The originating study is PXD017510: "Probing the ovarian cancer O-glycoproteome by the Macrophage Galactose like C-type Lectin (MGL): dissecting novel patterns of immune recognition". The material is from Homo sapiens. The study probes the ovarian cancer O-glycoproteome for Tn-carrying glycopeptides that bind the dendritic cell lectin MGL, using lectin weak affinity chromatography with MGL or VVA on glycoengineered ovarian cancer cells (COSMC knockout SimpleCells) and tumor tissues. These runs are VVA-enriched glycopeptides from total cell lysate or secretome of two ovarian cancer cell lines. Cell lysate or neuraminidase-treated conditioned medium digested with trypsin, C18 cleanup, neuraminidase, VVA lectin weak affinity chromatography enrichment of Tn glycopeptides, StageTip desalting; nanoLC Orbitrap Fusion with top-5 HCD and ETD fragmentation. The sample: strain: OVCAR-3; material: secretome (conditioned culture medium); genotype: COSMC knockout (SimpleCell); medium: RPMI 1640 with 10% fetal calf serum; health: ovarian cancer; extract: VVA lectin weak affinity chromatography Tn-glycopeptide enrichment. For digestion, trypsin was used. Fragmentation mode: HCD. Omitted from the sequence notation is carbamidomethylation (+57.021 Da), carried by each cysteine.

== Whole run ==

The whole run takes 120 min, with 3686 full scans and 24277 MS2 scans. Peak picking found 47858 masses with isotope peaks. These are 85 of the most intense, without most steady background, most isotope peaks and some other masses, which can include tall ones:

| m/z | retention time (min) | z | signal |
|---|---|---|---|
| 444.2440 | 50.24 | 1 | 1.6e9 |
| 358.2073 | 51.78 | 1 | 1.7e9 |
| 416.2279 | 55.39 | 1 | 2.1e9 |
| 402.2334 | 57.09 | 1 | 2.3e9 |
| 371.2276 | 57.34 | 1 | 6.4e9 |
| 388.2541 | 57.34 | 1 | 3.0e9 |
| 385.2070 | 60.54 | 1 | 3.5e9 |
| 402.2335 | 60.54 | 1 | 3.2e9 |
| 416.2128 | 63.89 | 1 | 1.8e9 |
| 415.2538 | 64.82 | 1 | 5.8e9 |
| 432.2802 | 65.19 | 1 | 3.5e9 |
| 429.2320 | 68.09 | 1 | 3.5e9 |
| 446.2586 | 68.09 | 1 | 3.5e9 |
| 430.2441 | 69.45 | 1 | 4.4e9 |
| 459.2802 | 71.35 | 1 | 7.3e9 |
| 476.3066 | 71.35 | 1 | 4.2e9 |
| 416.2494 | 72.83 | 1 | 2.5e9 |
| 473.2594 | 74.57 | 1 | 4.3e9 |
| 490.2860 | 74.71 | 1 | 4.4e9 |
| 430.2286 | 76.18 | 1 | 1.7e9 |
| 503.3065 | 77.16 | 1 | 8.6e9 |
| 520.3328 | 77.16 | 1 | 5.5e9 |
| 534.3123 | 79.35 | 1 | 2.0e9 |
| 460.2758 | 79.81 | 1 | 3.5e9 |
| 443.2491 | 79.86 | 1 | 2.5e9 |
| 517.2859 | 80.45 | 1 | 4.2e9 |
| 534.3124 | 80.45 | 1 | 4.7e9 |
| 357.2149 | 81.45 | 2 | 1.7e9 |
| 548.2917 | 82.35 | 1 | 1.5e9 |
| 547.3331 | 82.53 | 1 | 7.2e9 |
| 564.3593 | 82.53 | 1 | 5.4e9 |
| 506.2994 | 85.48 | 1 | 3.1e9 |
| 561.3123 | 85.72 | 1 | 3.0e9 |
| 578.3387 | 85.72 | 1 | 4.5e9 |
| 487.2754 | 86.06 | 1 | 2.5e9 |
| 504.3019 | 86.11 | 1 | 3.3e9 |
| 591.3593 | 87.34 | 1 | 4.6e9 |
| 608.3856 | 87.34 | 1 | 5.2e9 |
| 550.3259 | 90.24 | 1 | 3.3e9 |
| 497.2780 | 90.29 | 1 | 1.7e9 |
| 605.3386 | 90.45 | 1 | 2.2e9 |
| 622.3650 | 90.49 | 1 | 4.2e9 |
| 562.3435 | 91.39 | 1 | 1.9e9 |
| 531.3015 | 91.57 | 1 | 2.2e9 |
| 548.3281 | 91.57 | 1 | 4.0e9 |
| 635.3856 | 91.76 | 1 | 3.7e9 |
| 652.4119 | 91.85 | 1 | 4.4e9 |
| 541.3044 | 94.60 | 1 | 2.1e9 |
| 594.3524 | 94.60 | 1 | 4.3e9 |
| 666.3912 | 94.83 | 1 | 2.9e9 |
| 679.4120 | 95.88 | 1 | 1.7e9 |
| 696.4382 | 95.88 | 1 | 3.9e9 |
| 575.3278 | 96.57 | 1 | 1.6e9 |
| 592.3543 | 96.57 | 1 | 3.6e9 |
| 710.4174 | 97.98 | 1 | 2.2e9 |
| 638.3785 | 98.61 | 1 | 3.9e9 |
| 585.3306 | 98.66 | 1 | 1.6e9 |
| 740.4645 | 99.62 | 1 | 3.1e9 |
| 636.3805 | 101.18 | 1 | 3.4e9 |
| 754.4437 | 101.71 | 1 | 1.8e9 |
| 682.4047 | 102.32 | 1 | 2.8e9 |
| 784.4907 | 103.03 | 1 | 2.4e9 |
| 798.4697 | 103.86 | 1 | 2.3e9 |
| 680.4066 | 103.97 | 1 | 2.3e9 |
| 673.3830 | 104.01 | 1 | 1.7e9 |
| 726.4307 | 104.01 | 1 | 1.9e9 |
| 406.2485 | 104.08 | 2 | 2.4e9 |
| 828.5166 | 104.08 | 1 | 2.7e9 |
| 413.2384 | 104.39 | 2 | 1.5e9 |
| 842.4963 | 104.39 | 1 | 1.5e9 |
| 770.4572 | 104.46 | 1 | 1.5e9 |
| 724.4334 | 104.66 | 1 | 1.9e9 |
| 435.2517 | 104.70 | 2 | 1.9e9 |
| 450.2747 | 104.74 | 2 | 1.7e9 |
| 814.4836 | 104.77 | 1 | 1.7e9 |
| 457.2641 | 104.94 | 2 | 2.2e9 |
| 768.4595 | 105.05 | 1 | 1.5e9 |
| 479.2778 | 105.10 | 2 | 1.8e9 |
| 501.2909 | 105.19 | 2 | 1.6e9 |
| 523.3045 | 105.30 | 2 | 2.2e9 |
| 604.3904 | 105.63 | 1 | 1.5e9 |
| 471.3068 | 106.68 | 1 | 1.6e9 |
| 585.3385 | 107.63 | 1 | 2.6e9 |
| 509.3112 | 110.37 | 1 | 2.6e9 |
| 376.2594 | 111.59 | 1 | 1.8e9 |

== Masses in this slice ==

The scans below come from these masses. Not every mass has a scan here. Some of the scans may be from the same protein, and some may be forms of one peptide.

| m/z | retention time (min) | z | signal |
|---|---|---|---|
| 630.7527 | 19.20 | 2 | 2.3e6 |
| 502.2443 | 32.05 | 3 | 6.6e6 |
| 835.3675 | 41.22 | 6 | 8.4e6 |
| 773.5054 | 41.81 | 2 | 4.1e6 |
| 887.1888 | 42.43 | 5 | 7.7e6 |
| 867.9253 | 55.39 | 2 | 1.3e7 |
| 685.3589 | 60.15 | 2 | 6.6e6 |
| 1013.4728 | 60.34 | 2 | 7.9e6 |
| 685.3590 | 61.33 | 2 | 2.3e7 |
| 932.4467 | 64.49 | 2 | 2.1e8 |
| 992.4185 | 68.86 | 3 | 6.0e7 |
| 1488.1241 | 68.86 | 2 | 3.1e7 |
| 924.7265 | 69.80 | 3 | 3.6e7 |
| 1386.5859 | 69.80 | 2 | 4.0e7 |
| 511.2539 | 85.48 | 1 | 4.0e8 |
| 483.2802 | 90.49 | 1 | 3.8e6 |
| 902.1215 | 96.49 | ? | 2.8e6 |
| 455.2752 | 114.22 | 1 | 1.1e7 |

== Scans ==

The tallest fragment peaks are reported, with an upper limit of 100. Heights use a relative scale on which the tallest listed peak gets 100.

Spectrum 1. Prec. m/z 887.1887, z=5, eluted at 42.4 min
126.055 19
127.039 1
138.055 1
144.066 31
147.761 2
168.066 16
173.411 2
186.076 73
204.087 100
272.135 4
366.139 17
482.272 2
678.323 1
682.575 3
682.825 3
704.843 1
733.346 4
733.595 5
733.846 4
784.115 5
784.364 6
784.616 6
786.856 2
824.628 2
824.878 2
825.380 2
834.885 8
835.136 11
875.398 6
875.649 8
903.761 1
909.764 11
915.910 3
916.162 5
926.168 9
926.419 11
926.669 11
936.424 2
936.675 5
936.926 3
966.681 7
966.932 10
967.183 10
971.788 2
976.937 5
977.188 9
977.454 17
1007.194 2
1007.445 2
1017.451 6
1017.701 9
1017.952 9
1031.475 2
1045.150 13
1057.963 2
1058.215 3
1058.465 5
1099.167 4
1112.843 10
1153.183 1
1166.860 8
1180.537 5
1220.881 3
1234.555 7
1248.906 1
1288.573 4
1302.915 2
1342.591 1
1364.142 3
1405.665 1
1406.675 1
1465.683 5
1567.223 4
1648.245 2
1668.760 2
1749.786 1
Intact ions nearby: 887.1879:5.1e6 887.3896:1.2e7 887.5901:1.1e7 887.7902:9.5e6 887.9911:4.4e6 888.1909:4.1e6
Fragment annotation: no ion series assigned
Plausible peptides: unknown

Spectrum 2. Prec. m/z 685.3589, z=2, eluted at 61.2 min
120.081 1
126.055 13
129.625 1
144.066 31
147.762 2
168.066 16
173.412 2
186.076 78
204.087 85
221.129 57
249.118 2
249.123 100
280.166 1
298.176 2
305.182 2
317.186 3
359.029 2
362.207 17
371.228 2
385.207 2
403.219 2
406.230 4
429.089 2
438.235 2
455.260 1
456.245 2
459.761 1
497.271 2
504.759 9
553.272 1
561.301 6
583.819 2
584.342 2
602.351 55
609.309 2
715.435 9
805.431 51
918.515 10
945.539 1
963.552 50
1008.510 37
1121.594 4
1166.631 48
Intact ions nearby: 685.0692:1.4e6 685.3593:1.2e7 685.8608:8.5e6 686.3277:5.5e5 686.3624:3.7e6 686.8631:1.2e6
Fragment annotation: no ion series assigned
Plausible peptides: no reliable match

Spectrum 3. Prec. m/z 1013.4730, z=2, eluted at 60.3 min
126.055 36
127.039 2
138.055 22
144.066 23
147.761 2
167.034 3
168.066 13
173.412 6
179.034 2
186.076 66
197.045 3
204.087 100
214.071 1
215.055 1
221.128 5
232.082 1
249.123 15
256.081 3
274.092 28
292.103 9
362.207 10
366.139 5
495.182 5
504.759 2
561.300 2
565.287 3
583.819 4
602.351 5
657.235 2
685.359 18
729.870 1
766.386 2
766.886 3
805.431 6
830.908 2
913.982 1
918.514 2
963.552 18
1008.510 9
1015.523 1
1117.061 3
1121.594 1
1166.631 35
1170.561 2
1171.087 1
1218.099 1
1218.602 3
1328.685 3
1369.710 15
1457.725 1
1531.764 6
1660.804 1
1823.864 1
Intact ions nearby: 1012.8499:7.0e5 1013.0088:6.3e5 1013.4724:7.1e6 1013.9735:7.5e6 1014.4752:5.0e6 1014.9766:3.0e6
Fragment annotation: no ion series assigned
Plausible peptides: no reliable match

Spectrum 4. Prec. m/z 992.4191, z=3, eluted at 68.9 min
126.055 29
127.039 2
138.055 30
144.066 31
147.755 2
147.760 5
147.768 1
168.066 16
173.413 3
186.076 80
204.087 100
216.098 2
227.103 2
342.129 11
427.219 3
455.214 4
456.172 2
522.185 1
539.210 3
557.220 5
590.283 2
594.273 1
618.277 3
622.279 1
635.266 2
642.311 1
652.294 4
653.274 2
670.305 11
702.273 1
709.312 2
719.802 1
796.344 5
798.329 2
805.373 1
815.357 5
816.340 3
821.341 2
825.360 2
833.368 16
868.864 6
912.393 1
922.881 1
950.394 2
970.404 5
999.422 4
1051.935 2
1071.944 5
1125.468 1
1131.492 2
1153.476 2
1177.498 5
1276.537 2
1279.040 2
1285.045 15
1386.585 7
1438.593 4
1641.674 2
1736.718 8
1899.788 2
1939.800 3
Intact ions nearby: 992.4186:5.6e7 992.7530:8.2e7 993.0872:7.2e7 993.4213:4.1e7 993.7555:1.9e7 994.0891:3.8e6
Fragment annotation: no ion series assigned
Plausible peptides: none found

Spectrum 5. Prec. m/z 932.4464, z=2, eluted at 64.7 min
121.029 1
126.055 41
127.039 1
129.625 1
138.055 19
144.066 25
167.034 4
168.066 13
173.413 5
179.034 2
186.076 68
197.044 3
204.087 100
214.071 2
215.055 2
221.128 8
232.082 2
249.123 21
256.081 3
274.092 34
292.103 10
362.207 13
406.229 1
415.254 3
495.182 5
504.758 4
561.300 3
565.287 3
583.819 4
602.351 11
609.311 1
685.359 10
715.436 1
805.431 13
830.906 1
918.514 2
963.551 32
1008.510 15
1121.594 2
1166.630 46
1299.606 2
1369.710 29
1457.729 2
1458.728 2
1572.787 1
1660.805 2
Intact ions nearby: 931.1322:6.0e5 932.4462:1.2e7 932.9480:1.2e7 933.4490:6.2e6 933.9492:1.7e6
Fragment annotation: no ion series assigned
Plausible peptides: no reliable match

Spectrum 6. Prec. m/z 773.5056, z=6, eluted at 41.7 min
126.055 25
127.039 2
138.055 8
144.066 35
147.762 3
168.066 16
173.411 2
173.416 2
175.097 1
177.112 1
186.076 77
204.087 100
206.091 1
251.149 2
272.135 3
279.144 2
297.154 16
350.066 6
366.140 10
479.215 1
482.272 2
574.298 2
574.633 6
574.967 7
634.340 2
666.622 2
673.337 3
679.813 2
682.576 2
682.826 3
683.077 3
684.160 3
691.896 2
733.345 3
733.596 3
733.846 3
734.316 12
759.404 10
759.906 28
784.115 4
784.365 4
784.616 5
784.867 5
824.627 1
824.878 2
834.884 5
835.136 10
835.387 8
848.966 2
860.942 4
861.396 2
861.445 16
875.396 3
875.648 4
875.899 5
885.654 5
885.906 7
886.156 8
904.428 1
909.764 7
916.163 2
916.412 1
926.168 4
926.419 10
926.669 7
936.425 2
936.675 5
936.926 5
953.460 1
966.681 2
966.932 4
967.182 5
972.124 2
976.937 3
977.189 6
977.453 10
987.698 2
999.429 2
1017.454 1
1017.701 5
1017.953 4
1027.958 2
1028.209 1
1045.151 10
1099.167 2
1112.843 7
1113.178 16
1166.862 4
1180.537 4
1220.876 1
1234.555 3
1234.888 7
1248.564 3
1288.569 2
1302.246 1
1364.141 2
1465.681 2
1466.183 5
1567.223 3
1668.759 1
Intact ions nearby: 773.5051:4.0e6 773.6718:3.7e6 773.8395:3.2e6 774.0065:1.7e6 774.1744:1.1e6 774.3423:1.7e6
Fragment annotation: no ion series assigned
Plausible peptides: unidentified

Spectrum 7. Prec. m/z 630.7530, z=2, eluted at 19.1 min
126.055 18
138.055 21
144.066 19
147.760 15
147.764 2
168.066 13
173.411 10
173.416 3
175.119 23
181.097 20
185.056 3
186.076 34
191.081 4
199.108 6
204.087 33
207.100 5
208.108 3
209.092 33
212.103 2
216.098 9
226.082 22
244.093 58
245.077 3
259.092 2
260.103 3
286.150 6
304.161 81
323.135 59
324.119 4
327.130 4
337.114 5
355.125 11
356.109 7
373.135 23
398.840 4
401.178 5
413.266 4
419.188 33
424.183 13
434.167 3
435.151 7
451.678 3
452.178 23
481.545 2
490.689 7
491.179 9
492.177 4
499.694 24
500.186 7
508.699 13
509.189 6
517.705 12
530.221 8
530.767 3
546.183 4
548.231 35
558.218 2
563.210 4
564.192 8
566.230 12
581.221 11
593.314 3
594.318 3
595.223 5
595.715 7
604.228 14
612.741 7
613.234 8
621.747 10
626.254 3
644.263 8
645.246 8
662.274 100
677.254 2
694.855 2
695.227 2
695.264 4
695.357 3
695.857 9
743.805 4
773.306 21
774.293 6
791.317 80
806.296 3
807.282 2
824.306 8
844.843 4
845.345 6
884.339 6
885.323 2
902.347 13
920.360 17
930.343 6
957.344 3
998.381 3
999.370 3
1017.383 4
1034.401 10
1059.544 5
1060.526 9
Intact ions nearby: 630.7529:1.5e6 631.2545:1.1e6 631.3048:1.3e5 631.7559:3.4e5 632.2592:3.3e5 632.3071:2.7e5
Fragment annotation:
y1: 175.12
a2: 199.11
b2-H2O: 209.09
int. PN: 212.10
int. NE-CO: 216.10
int. NE-H2O: 226.08
int. NE: 244.09
int. ED: 245.08
int. EE: 259.09
y2-H2O: 286.15
y2: 304.16
b3-H2O: 323.14
b3-NH3: 324.12
int. NEE-H2O: 355.13
int. NEE: 373.14
y3-H2O: 401.18
y3: 419.19
y7-H2O++: 451.68
b4-H2O: 452.18
y8-H2O++: 508.70
y8-NH3++: 509.19
y8++: 517.71
y4-H2O: 530.22
y4: 548.23
y9++: 566.23
b5-H2O: 581.22
precursor-H2O++: 621.75
y5-H2O: 644.26
y5-NH3: 645.25
y5: 662.27
b6-H2O: 695.26
y6-H2O: 773.31
y6-NH3: 774.29
y6: 791.32
b7-H2O: 824.31
y7-H2O: 902.35
y7: 920.36
b8: 957.34
y8-NH3: 1017.38
y8: 1034.40
Plausible peptides:
- EPNEENEDER, confident
From: CD44 antigen (CD44, P16070)

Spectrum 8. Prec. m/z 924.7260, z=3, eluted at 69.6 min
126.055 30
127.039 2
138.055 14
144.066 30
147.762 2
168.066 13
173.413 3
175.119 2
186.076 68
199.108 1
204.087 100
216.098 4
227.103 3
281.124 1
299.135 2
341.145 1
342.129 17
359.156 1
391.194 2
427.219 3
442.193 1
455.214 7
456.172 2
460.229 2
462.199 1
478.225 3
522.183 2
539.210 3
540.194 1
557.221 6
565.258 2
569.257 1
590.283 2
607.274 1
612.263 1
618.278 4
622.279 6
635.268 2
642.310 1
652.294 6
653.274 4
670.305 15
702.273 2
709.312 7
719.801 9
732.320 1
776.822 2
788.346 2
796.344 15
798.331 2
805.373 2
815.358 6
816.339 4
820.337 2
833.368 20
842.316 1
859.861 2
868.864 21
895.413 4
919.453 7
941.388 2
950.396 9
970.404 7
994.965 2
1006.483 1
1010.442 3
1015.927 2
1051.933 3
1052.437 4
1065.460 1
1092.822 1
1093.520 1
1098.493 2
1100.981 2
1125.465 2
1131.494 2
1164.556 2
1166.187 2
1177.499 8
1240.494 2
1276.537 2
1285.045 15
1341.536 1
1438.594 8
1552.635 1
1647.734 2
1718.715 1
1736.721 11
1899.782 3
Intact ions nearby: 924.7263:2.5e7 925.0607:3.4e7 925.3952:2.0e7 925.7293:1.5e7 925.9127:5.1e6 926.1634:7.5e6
Fragment annotation:
oxonium HexNAc fragment: 138.06
oxonium HexNAc fragment: 144.07
oxonium HexNAc-2H2O: 168.07
y1: 175.12
oxonium HexNAc-H2O: 186.08
int. PT: 199.11
oxonium HexNAc: 204.09
b2: 216.10
int. PE: 227.10
int. PSN-H2O: 281.12
int. PSN: 299.14
int. NPE: 341.15
int. PED: 342.13
y3: 391.19
b4: 442.19
int. PEDI: 455.21
int. NPED: 456.17
int. YPSN: 462.20
y4: 478.23
b5-H2O: 539.21
b5-NH3: 540.19
b5: 557.22
y5: 565.26
int. PSNPTD: 612.26
int. PEDIY: 618.28
y6: 622.28
a6: 642.31
b6-H2O: 652.29
b6-NH3: 653.27
b6: 670.31
y7: 709.31
y14++: 719.80
y15++: 776.82
y8: 796.34
a7: 805.37
b7-H2O: 815.36
b7-NH3: 816.34
y16++: 820.34
b7: 833.37
y17-H2O++: 859.86
y17++: 868.86
y9: 895.41
y18-H2O++: 941.39
y18++: 950.40
y10: 1010.44
y11: 1125.47
b10: 1131.49
y22++: 1177.50
y12: 1240.49
Y0++: 1285.05
y13: 1341.54
y14: 1438.59
y15: 1552.64
y17-H2O: 1718.72
y17: 1736.72
y18: 1899.78
Plausible peptides:
- TNPEDIYPSNPTDDDVSSGSSSER with O-linked sugar of composition HexNAc1 (+203.079 Da) (unlocalised), fairly confident
From: CD44 antigen (CD44, P16070)

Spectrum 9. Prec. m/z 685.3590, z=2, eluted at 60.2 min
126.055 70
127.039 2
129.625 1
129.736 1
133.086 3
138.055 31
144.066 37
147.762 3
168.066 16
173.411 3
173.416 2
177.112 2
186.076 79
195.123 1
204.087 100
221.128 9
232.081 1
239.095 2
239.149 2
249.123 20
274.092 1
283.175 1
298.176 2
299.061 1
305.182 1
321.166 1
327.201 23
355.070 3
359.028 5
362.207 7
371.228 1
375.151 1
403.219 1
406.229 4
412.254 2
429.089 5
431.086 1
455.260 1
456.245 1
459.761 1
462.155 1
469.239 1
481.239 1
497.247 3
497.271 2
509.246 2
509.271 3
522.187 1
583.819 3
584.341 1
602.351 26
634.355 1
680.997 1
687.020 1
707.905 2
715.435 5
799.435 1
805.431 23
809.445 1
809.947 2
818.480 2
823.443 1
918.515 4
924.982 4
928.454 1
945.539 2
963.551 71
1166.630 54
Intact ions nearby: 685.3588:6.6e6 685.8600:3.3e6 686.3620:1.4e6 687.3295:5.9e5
Fragment annotation:
oxonium HexNAc fragment: 138.06
oxonium HexNAc fragment: 144.07
oxonium HexNAc-2H2O: 168.07
oxonium HexNAc-H2O: 186.08
oxonium HexNAc: 204.09
a2: 221.13
b2: 249.12
int. PVT: 298.18
y3: 305.18
b3: 362.21
y4: 406.23
int. PVTSA: 456.25
Y1++: 583.82
y6-H2O: 584.34
y6: 602.35
y7: 715.44
b8-H2O: 799.44
Y0: 963.55
Y1: 1166.63
Plausible peptides:
- TFIPVTSAK, carrying O-linked sugar of composition HexNAc2 (+406.159 Da) at an undetermined site, fairly confident
From: CD44 antigen (CD44, P16070)

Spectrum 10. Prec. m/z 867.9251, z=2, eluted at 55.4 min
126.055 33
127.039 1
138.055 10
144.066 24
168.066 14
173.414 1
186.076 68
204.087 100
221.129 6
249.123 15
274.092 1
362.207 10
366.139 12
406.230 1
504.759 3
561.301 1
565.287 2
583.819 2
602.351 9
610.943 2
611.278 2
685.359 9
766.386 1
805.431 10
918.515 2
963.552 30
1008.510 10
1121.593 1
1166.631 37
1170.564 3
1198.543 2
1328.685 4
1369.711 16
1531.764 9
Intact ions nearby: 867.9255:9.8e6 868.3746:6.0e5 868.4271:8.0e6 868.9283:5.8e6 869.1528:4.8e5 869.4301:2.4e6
Fragment annotation: no ion series assigned
Plausible peptides: no peptide assigned

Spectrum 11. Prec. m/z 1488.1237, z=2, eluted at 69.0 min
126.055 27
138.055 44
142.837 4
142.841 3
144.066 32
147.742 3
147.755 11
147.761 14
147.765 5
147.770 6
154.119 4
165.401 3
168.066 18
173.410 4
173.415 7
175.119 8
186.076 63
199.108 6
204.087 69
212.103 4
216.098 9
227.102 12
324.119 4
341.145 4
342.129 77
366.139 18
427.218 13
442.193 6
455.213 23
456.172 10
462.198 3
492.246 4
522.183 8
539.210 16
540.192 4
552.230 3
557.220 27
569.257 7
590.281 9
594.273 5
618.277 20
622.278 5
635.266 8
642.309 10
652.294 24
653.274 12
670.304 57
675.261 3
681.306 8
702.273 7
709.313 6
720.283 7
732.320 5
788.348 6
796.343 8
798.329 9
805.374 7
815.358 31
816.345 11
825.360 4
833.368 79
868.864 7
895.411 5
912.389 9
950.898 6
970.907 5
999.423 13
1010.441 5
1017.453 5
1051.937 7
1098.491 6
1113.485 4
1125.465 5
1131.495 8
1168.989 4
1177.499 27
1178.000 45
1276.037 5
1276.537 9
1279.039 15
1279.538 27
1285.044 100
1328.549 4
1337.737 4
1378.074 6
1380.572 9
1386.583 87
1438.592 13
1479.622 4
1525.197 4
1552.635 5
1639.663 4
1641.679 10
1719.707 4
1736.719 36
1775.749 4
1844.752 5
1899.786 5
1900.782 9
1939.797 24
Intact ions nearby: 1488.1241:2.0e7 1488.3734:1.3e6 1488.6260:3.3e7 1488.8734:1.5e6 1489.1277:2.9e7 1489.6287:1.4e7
Fragment annotation:
y1: 175.12
b2: 216.10
int. PED-H2O: 324.12
int. NPE: 341.15
int. PED: 342.13
b4: 442.19
int. PEDI: 455.21
int. NPED: 456.17
int. YPSN: 462.20
b5-H2O: 539.21
b5-NH3: 540.19
b5: 557.22
y3: 594.27
int. PEDIY: 618.28
a6: 642.31
b6-H2O: 652.29
b6-NH3: 653.27
b6: 670.30
y4: 681.31
a7: 805.37
b7-H2O: 815.36
b7-NH3: 816.35
y6: 825.36
b7: 833.37
y7: 912.39
y8: 999.42
b9: 1017.45
y9: 1098.49
b10-H2O: 1113.49
b10: 1131.50
y11: 1328.55
y22++: 1380.57
precursor-NH3++: 1479.62
y14: 1844.75
Plausible peptides:
- TNPEDIYPSNPT[+203.0794]DDDVSSGSSS[+203.0794]ER, leaning
From: CD44 antigen (CD44, P16070), if the peptide is right

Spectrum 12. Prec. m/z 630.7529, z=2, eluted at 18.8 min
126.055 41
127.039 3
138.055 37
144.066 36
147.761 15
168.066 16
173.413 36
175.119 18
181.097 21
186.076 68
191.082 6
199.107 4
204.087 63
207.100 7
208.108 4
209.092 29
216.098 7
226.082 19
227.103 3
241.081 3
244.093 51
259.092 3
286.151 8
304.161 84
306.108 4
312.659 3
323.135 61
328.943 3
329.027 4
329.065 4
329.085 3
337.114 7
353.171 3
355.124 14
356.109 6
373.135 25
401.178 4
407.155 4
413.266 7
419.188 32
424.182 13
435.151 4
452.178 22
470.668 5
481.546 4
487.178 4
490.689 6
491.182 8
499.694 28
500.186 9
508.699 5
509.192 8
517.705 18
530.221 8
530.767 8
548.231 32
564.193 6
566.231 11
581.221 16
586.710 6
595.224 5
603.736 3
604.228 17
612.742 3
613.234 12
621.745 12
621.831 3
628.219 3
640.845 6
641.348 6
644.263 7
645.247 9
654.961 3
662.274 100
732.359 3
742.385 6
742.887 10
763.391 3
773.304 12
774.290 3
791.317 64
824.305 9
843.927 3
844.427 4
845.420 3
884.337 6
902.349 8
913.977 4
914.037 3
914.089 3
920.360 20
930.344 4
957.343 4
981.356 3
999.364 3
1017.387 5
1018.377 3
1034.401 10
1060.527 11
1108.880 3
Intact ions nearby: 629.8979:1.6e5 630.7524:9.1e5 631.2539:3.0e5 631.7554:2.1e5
The same precursor as scan 7 and at about the same time. The peaks in common include that scan's y3, y4, y5, y6, y7, y8, y8++ and y9++.
Fragment annotation:
y1: 175.12
a2: 199.11
b2-H2O: 209.09
int. NE-CO: 216.10
int. NE-H2O: 226.08
b2: 227.10
int. EE-H2O: 241.08
int. NE: 244.09
int. EE: 259.09
y2-H2O: 286.15
y2: 304.16
b3-H2O: 323.14
int. NEE-H2O: 355.12
int. NEE: 373.14
y3-H2O: 401.18
y3: 419.19
b4-H2O: 452.18
int. NEEN: 487.18
y8-H2O++: 508.70
y8-NH3++: 509.19
y8++: 517.71
y4-H2O: 530.22
y4: 548.23
y9++: 566.23
b5-H2O: 581.22
precursor-H2O++: 621.75
y5-H2O: 644.26
y5-NH3: 645.25
y5: 662.27
y6-H2O: 773.30
y6-NH3: 774.29
y6: 791.32
b7-H2O: 824.31
y7-H2O: 902.35
y7: 920.36
b8: 957.34
y8: 1034.40
Plausible peptides:
- EPNEENEDER, confident
From: CD44 antigen (CD44, P16070)

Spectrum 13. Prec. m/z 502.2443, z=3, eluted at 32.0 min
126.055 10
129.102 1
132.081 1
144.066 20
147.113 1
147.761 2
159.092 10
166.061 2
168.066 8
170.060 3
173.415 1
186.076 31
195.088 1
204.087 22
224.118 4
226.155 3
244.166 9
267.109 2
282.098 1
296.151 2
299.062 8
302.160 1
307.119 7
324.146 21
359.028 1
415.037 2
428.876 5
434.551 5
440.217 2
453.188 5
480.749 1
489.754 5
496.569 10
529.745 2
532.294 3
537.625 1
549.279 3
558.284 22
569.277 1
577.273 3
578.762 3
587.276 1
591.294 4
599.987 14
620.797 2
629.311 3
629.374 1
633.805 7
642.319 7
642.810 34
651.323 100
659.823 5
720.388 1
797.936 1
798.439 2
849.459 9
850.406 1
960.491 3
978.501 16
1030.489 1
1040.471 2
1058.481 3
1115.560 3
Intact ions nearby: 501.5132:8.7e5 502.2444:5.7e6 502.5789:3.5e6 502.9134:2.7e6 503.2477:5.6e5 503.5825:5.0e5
Fragment annotation: no ion series assigned
Plausible peptides: unknown

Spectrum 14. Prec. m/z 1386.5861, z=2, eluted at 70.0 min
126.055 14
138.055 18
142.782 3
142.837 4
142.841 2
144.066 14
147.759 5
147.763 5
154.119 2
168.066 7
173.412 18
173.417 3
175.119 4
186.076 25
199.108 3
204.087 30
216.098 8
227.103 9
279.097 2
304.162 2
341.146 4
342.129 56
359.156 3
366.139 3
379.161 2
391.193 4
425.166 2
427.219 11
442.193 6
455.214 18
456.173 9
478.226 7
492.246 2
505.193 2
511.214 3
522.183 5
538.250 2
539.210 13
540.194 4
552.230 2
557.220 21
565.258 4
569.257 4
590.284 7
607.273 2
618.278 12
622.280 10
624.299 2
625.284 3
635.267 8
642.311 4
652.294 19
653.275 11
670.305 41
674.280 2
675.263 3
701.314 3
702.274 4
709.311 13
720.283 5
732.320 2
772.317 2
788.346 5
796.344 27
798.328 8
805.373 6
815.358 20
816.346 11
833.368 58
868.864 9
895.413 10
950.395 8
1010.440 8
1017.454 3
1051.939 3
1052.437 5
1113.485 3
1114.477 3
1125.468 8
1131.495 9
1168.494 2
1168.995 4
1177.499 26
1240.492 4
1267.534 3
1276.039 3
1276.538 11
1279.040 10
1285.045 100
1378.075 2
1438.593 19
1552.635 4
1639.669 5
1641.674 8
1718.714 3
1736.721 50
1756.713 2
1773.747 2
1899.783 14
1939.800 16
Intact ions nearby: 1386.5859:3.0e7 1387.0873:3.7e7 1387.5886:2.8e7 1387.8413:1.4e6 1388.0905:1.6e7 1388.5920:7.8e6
Fragment annotation:
y1: 175.12
b2: 216.10
y2: 304.16
int. NPE: 341.15
int. PED: 342.13
y3: 391.19
b4-NH3: 425.17
b4: 442.19
int. PEDI: 455.21
int. NPED: 456.17
y4: 478.23
b5-H2O: 539.21
b5-NH3: 540.19
b5: 557.22
y5: 565.26
int. PEDIY: 618.28
y6: 622.28
a6: 642.31
b6-H2O: 652.29
b6-NH3: 653.28
b6: 670.31
y7: 709.31
y8: 796.34
a7: 805.37
b7-H2O: 815.36
b7-NH3: 816.35
b7: 833.37
y9: 895.41
y10: 1010.44
b9: 1017.45
y18++: 1051.94
y18++ isotope: 1052.44
b10-H2O: 1113.49
b10-NH3: 1114.48
y11: 1125.47
b10: 1131.50
y12: 1240.49
y22++: 1279.04
precursor-NH3++: 1378.08
y14: 1641.67
y17: 1939.80
Plausible peptides:
- TNPEDIYPSNPT[+203.0794]DDDVSSGSSSER, fairly confident
From: CD44 antigen (CD44, P16070)

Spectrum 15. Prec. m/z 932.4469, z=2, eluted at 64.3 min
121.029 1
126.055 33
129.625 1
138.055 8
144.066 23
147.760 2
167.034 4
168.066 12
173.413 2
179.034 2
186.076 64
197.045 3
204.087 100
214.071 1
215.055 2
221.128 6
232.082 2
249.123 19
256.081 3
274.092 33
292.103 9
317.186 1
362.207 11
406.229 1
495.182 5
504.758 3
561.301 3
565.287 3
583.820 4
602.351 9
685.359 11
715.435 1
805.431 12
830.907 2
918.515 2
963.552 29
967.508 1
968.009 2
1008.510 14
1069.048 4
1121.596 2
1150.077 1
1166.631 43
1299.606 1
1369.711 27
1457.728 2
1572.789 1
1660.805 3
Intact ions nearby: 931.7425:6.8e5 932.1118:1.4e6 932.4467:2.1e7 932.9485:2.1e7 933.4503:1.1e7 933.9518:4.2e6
Fragment annotation: no ion series assigned
Plausible peptides: not identified

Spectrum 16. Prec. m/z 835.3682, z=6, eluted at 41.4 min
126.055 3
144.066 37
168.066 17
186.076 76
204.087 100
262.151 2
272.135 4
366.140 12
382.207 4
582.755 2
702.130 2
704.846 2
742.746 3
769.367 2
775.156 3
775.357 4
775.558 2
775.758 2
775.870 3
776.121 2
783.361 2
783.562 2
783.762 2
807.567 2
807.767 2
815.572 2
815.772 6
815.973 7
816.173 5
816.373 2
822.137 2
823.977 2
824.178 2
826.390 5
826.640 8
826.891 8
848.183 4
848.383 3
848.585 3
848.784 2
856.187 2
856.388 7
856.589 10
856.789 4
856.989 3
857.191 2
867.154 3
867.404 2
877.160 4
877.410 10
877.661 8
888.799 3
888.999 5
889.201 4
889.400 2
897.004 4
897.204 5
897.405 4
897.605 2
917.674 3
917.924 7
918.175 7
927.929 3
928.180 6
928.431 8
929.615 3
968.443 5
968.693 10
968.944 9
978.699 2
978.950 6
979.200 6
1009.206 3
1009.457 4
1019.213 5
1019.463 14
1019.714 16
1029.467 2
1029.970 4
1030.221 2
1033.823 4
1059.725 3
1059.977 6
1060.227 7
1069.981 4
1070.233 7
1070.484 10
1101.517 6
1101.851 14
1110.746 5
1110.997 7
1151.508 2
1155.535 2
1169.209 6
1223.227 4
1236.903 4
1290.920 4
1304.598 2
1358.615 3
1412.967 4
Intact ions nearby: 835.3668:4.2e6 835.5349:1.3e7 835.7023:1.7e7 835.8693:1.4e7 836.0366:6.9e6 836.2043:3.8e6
Fragment annotation: no ion series assigned
Plausible peptides: unidentified

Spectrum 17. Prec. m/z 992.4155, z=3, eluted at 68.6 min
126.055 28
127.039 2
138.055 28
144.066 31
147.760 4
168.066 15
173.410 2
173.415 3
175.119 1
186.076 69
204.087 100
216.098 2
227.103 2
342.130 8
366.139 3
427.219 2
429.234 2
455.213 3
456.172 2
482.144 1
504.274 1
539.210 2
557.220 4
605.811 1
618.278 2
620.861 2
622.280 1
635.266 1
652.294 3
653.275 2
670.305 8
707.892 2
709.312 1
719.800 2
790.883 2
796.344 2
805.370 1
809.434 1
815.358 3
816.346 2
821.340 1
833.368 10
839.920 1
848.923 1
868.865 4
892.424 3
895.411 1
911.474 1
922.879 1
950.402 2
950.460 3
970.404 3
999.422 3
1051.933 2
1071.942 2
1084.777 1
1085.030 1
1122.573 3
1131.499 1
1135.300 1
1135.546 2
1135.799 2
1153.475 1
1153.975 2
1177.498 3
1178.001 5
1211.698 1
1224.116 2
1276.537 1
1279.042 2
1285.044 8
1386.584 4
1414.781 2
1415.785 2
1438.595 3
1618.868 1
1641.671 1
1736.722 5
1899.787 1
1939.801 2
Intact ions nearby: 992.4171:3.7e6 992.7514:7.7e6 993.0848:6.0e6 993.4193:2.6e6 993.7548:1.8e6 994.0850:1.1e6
Fragment annotation:
y1: 175.12
b2: 216.10
b5-H2O: 539.21
b5: 557.22
y6: 622.28
b6-H2O: 652.29
b6-NH3: 653.28
b6: 670.31
y7: 709.31
y8: 796.34
a7: 805.37
b7-H2O: 815.36
b7-NH3: 816.35
y14++: 821.34
b7: 833.37
y9: 895.41
y17++: 1071.94
y18++: 1153.48
y18++ isotope: 1153.98
y14: 1641.67
Plausible peptides:
- TNPEDIYPS[+203.0794]NPT[+203.0794]DDDVSSGSSSER, doubtful
- TNPEDIYPS[+203.0794]N[+203.0794]PTDDDVSSGSSSER, doubtful
- TNPEDIYPSN[+203.0794]PT[+203.0794]DDDVSSGSSSER, doubtful
Too few site-determining ions to place the modification firmly.
From: CD44 antigen (CD44, P16070), if the peptide is right

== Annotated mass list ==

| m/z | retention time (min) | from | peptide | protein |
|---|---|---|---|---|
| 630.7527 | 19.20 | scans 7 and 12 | EPNEENEDER | CD44 |
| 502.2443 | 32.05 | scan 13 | not assigned | - |
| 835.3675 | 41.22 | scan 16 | not assigned | - |
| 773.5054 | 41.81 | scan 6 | not assigned | - |
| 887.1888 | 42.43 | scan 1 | not assigned | - |
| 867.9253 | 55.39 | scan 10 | not assigned | - |
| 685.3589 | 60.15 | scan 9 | TFIPVTSAK + O-linked sugar of composition HexNAc2 (+406.159 Da) (site open) | CD44 |
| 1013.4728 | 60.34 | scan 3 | not assigned | - |
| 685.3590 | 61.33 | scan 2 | not assigned | - |
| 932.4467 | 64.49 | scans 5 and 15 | not assigned | - |
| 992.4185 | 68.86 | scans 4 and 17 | TNPEDIYPS[+203.0794]NPT[+203.0794]DDDVSSGSSSER (only a guess) | CD44, if the peptide is right |
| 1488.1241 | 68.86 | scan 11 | TNPEDIYPSNPT[+203.0794]DDDVSSGSSS[+203.0794]ER (uncertain) | CD44, if the peptide is right |
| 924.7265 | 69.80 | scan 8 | TNPEDIYPSNPTDDDVSSGSSSER with O-linked sugar of composition HexNAc1 (+203.079 Da) (unlocalised) | CD44 |
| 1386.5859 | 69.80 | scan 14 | TNPEDIYPSNPT[+203.0794]DDDVSSGSSSER | CD44 |
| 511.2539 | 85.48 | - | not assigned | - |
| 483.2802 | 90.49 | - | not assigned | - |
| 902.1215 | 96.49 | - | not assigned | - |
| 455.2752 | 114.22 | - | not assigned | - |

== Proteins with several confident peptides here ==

- Scans 7, 8, 9, 12 and 14: 3 peptides of CD44 antigen (CD44, P16070). These scans cover residues 163-186, 277-286 and 572-580 of its 742 residues. Scans 11 and 17 may belong here too.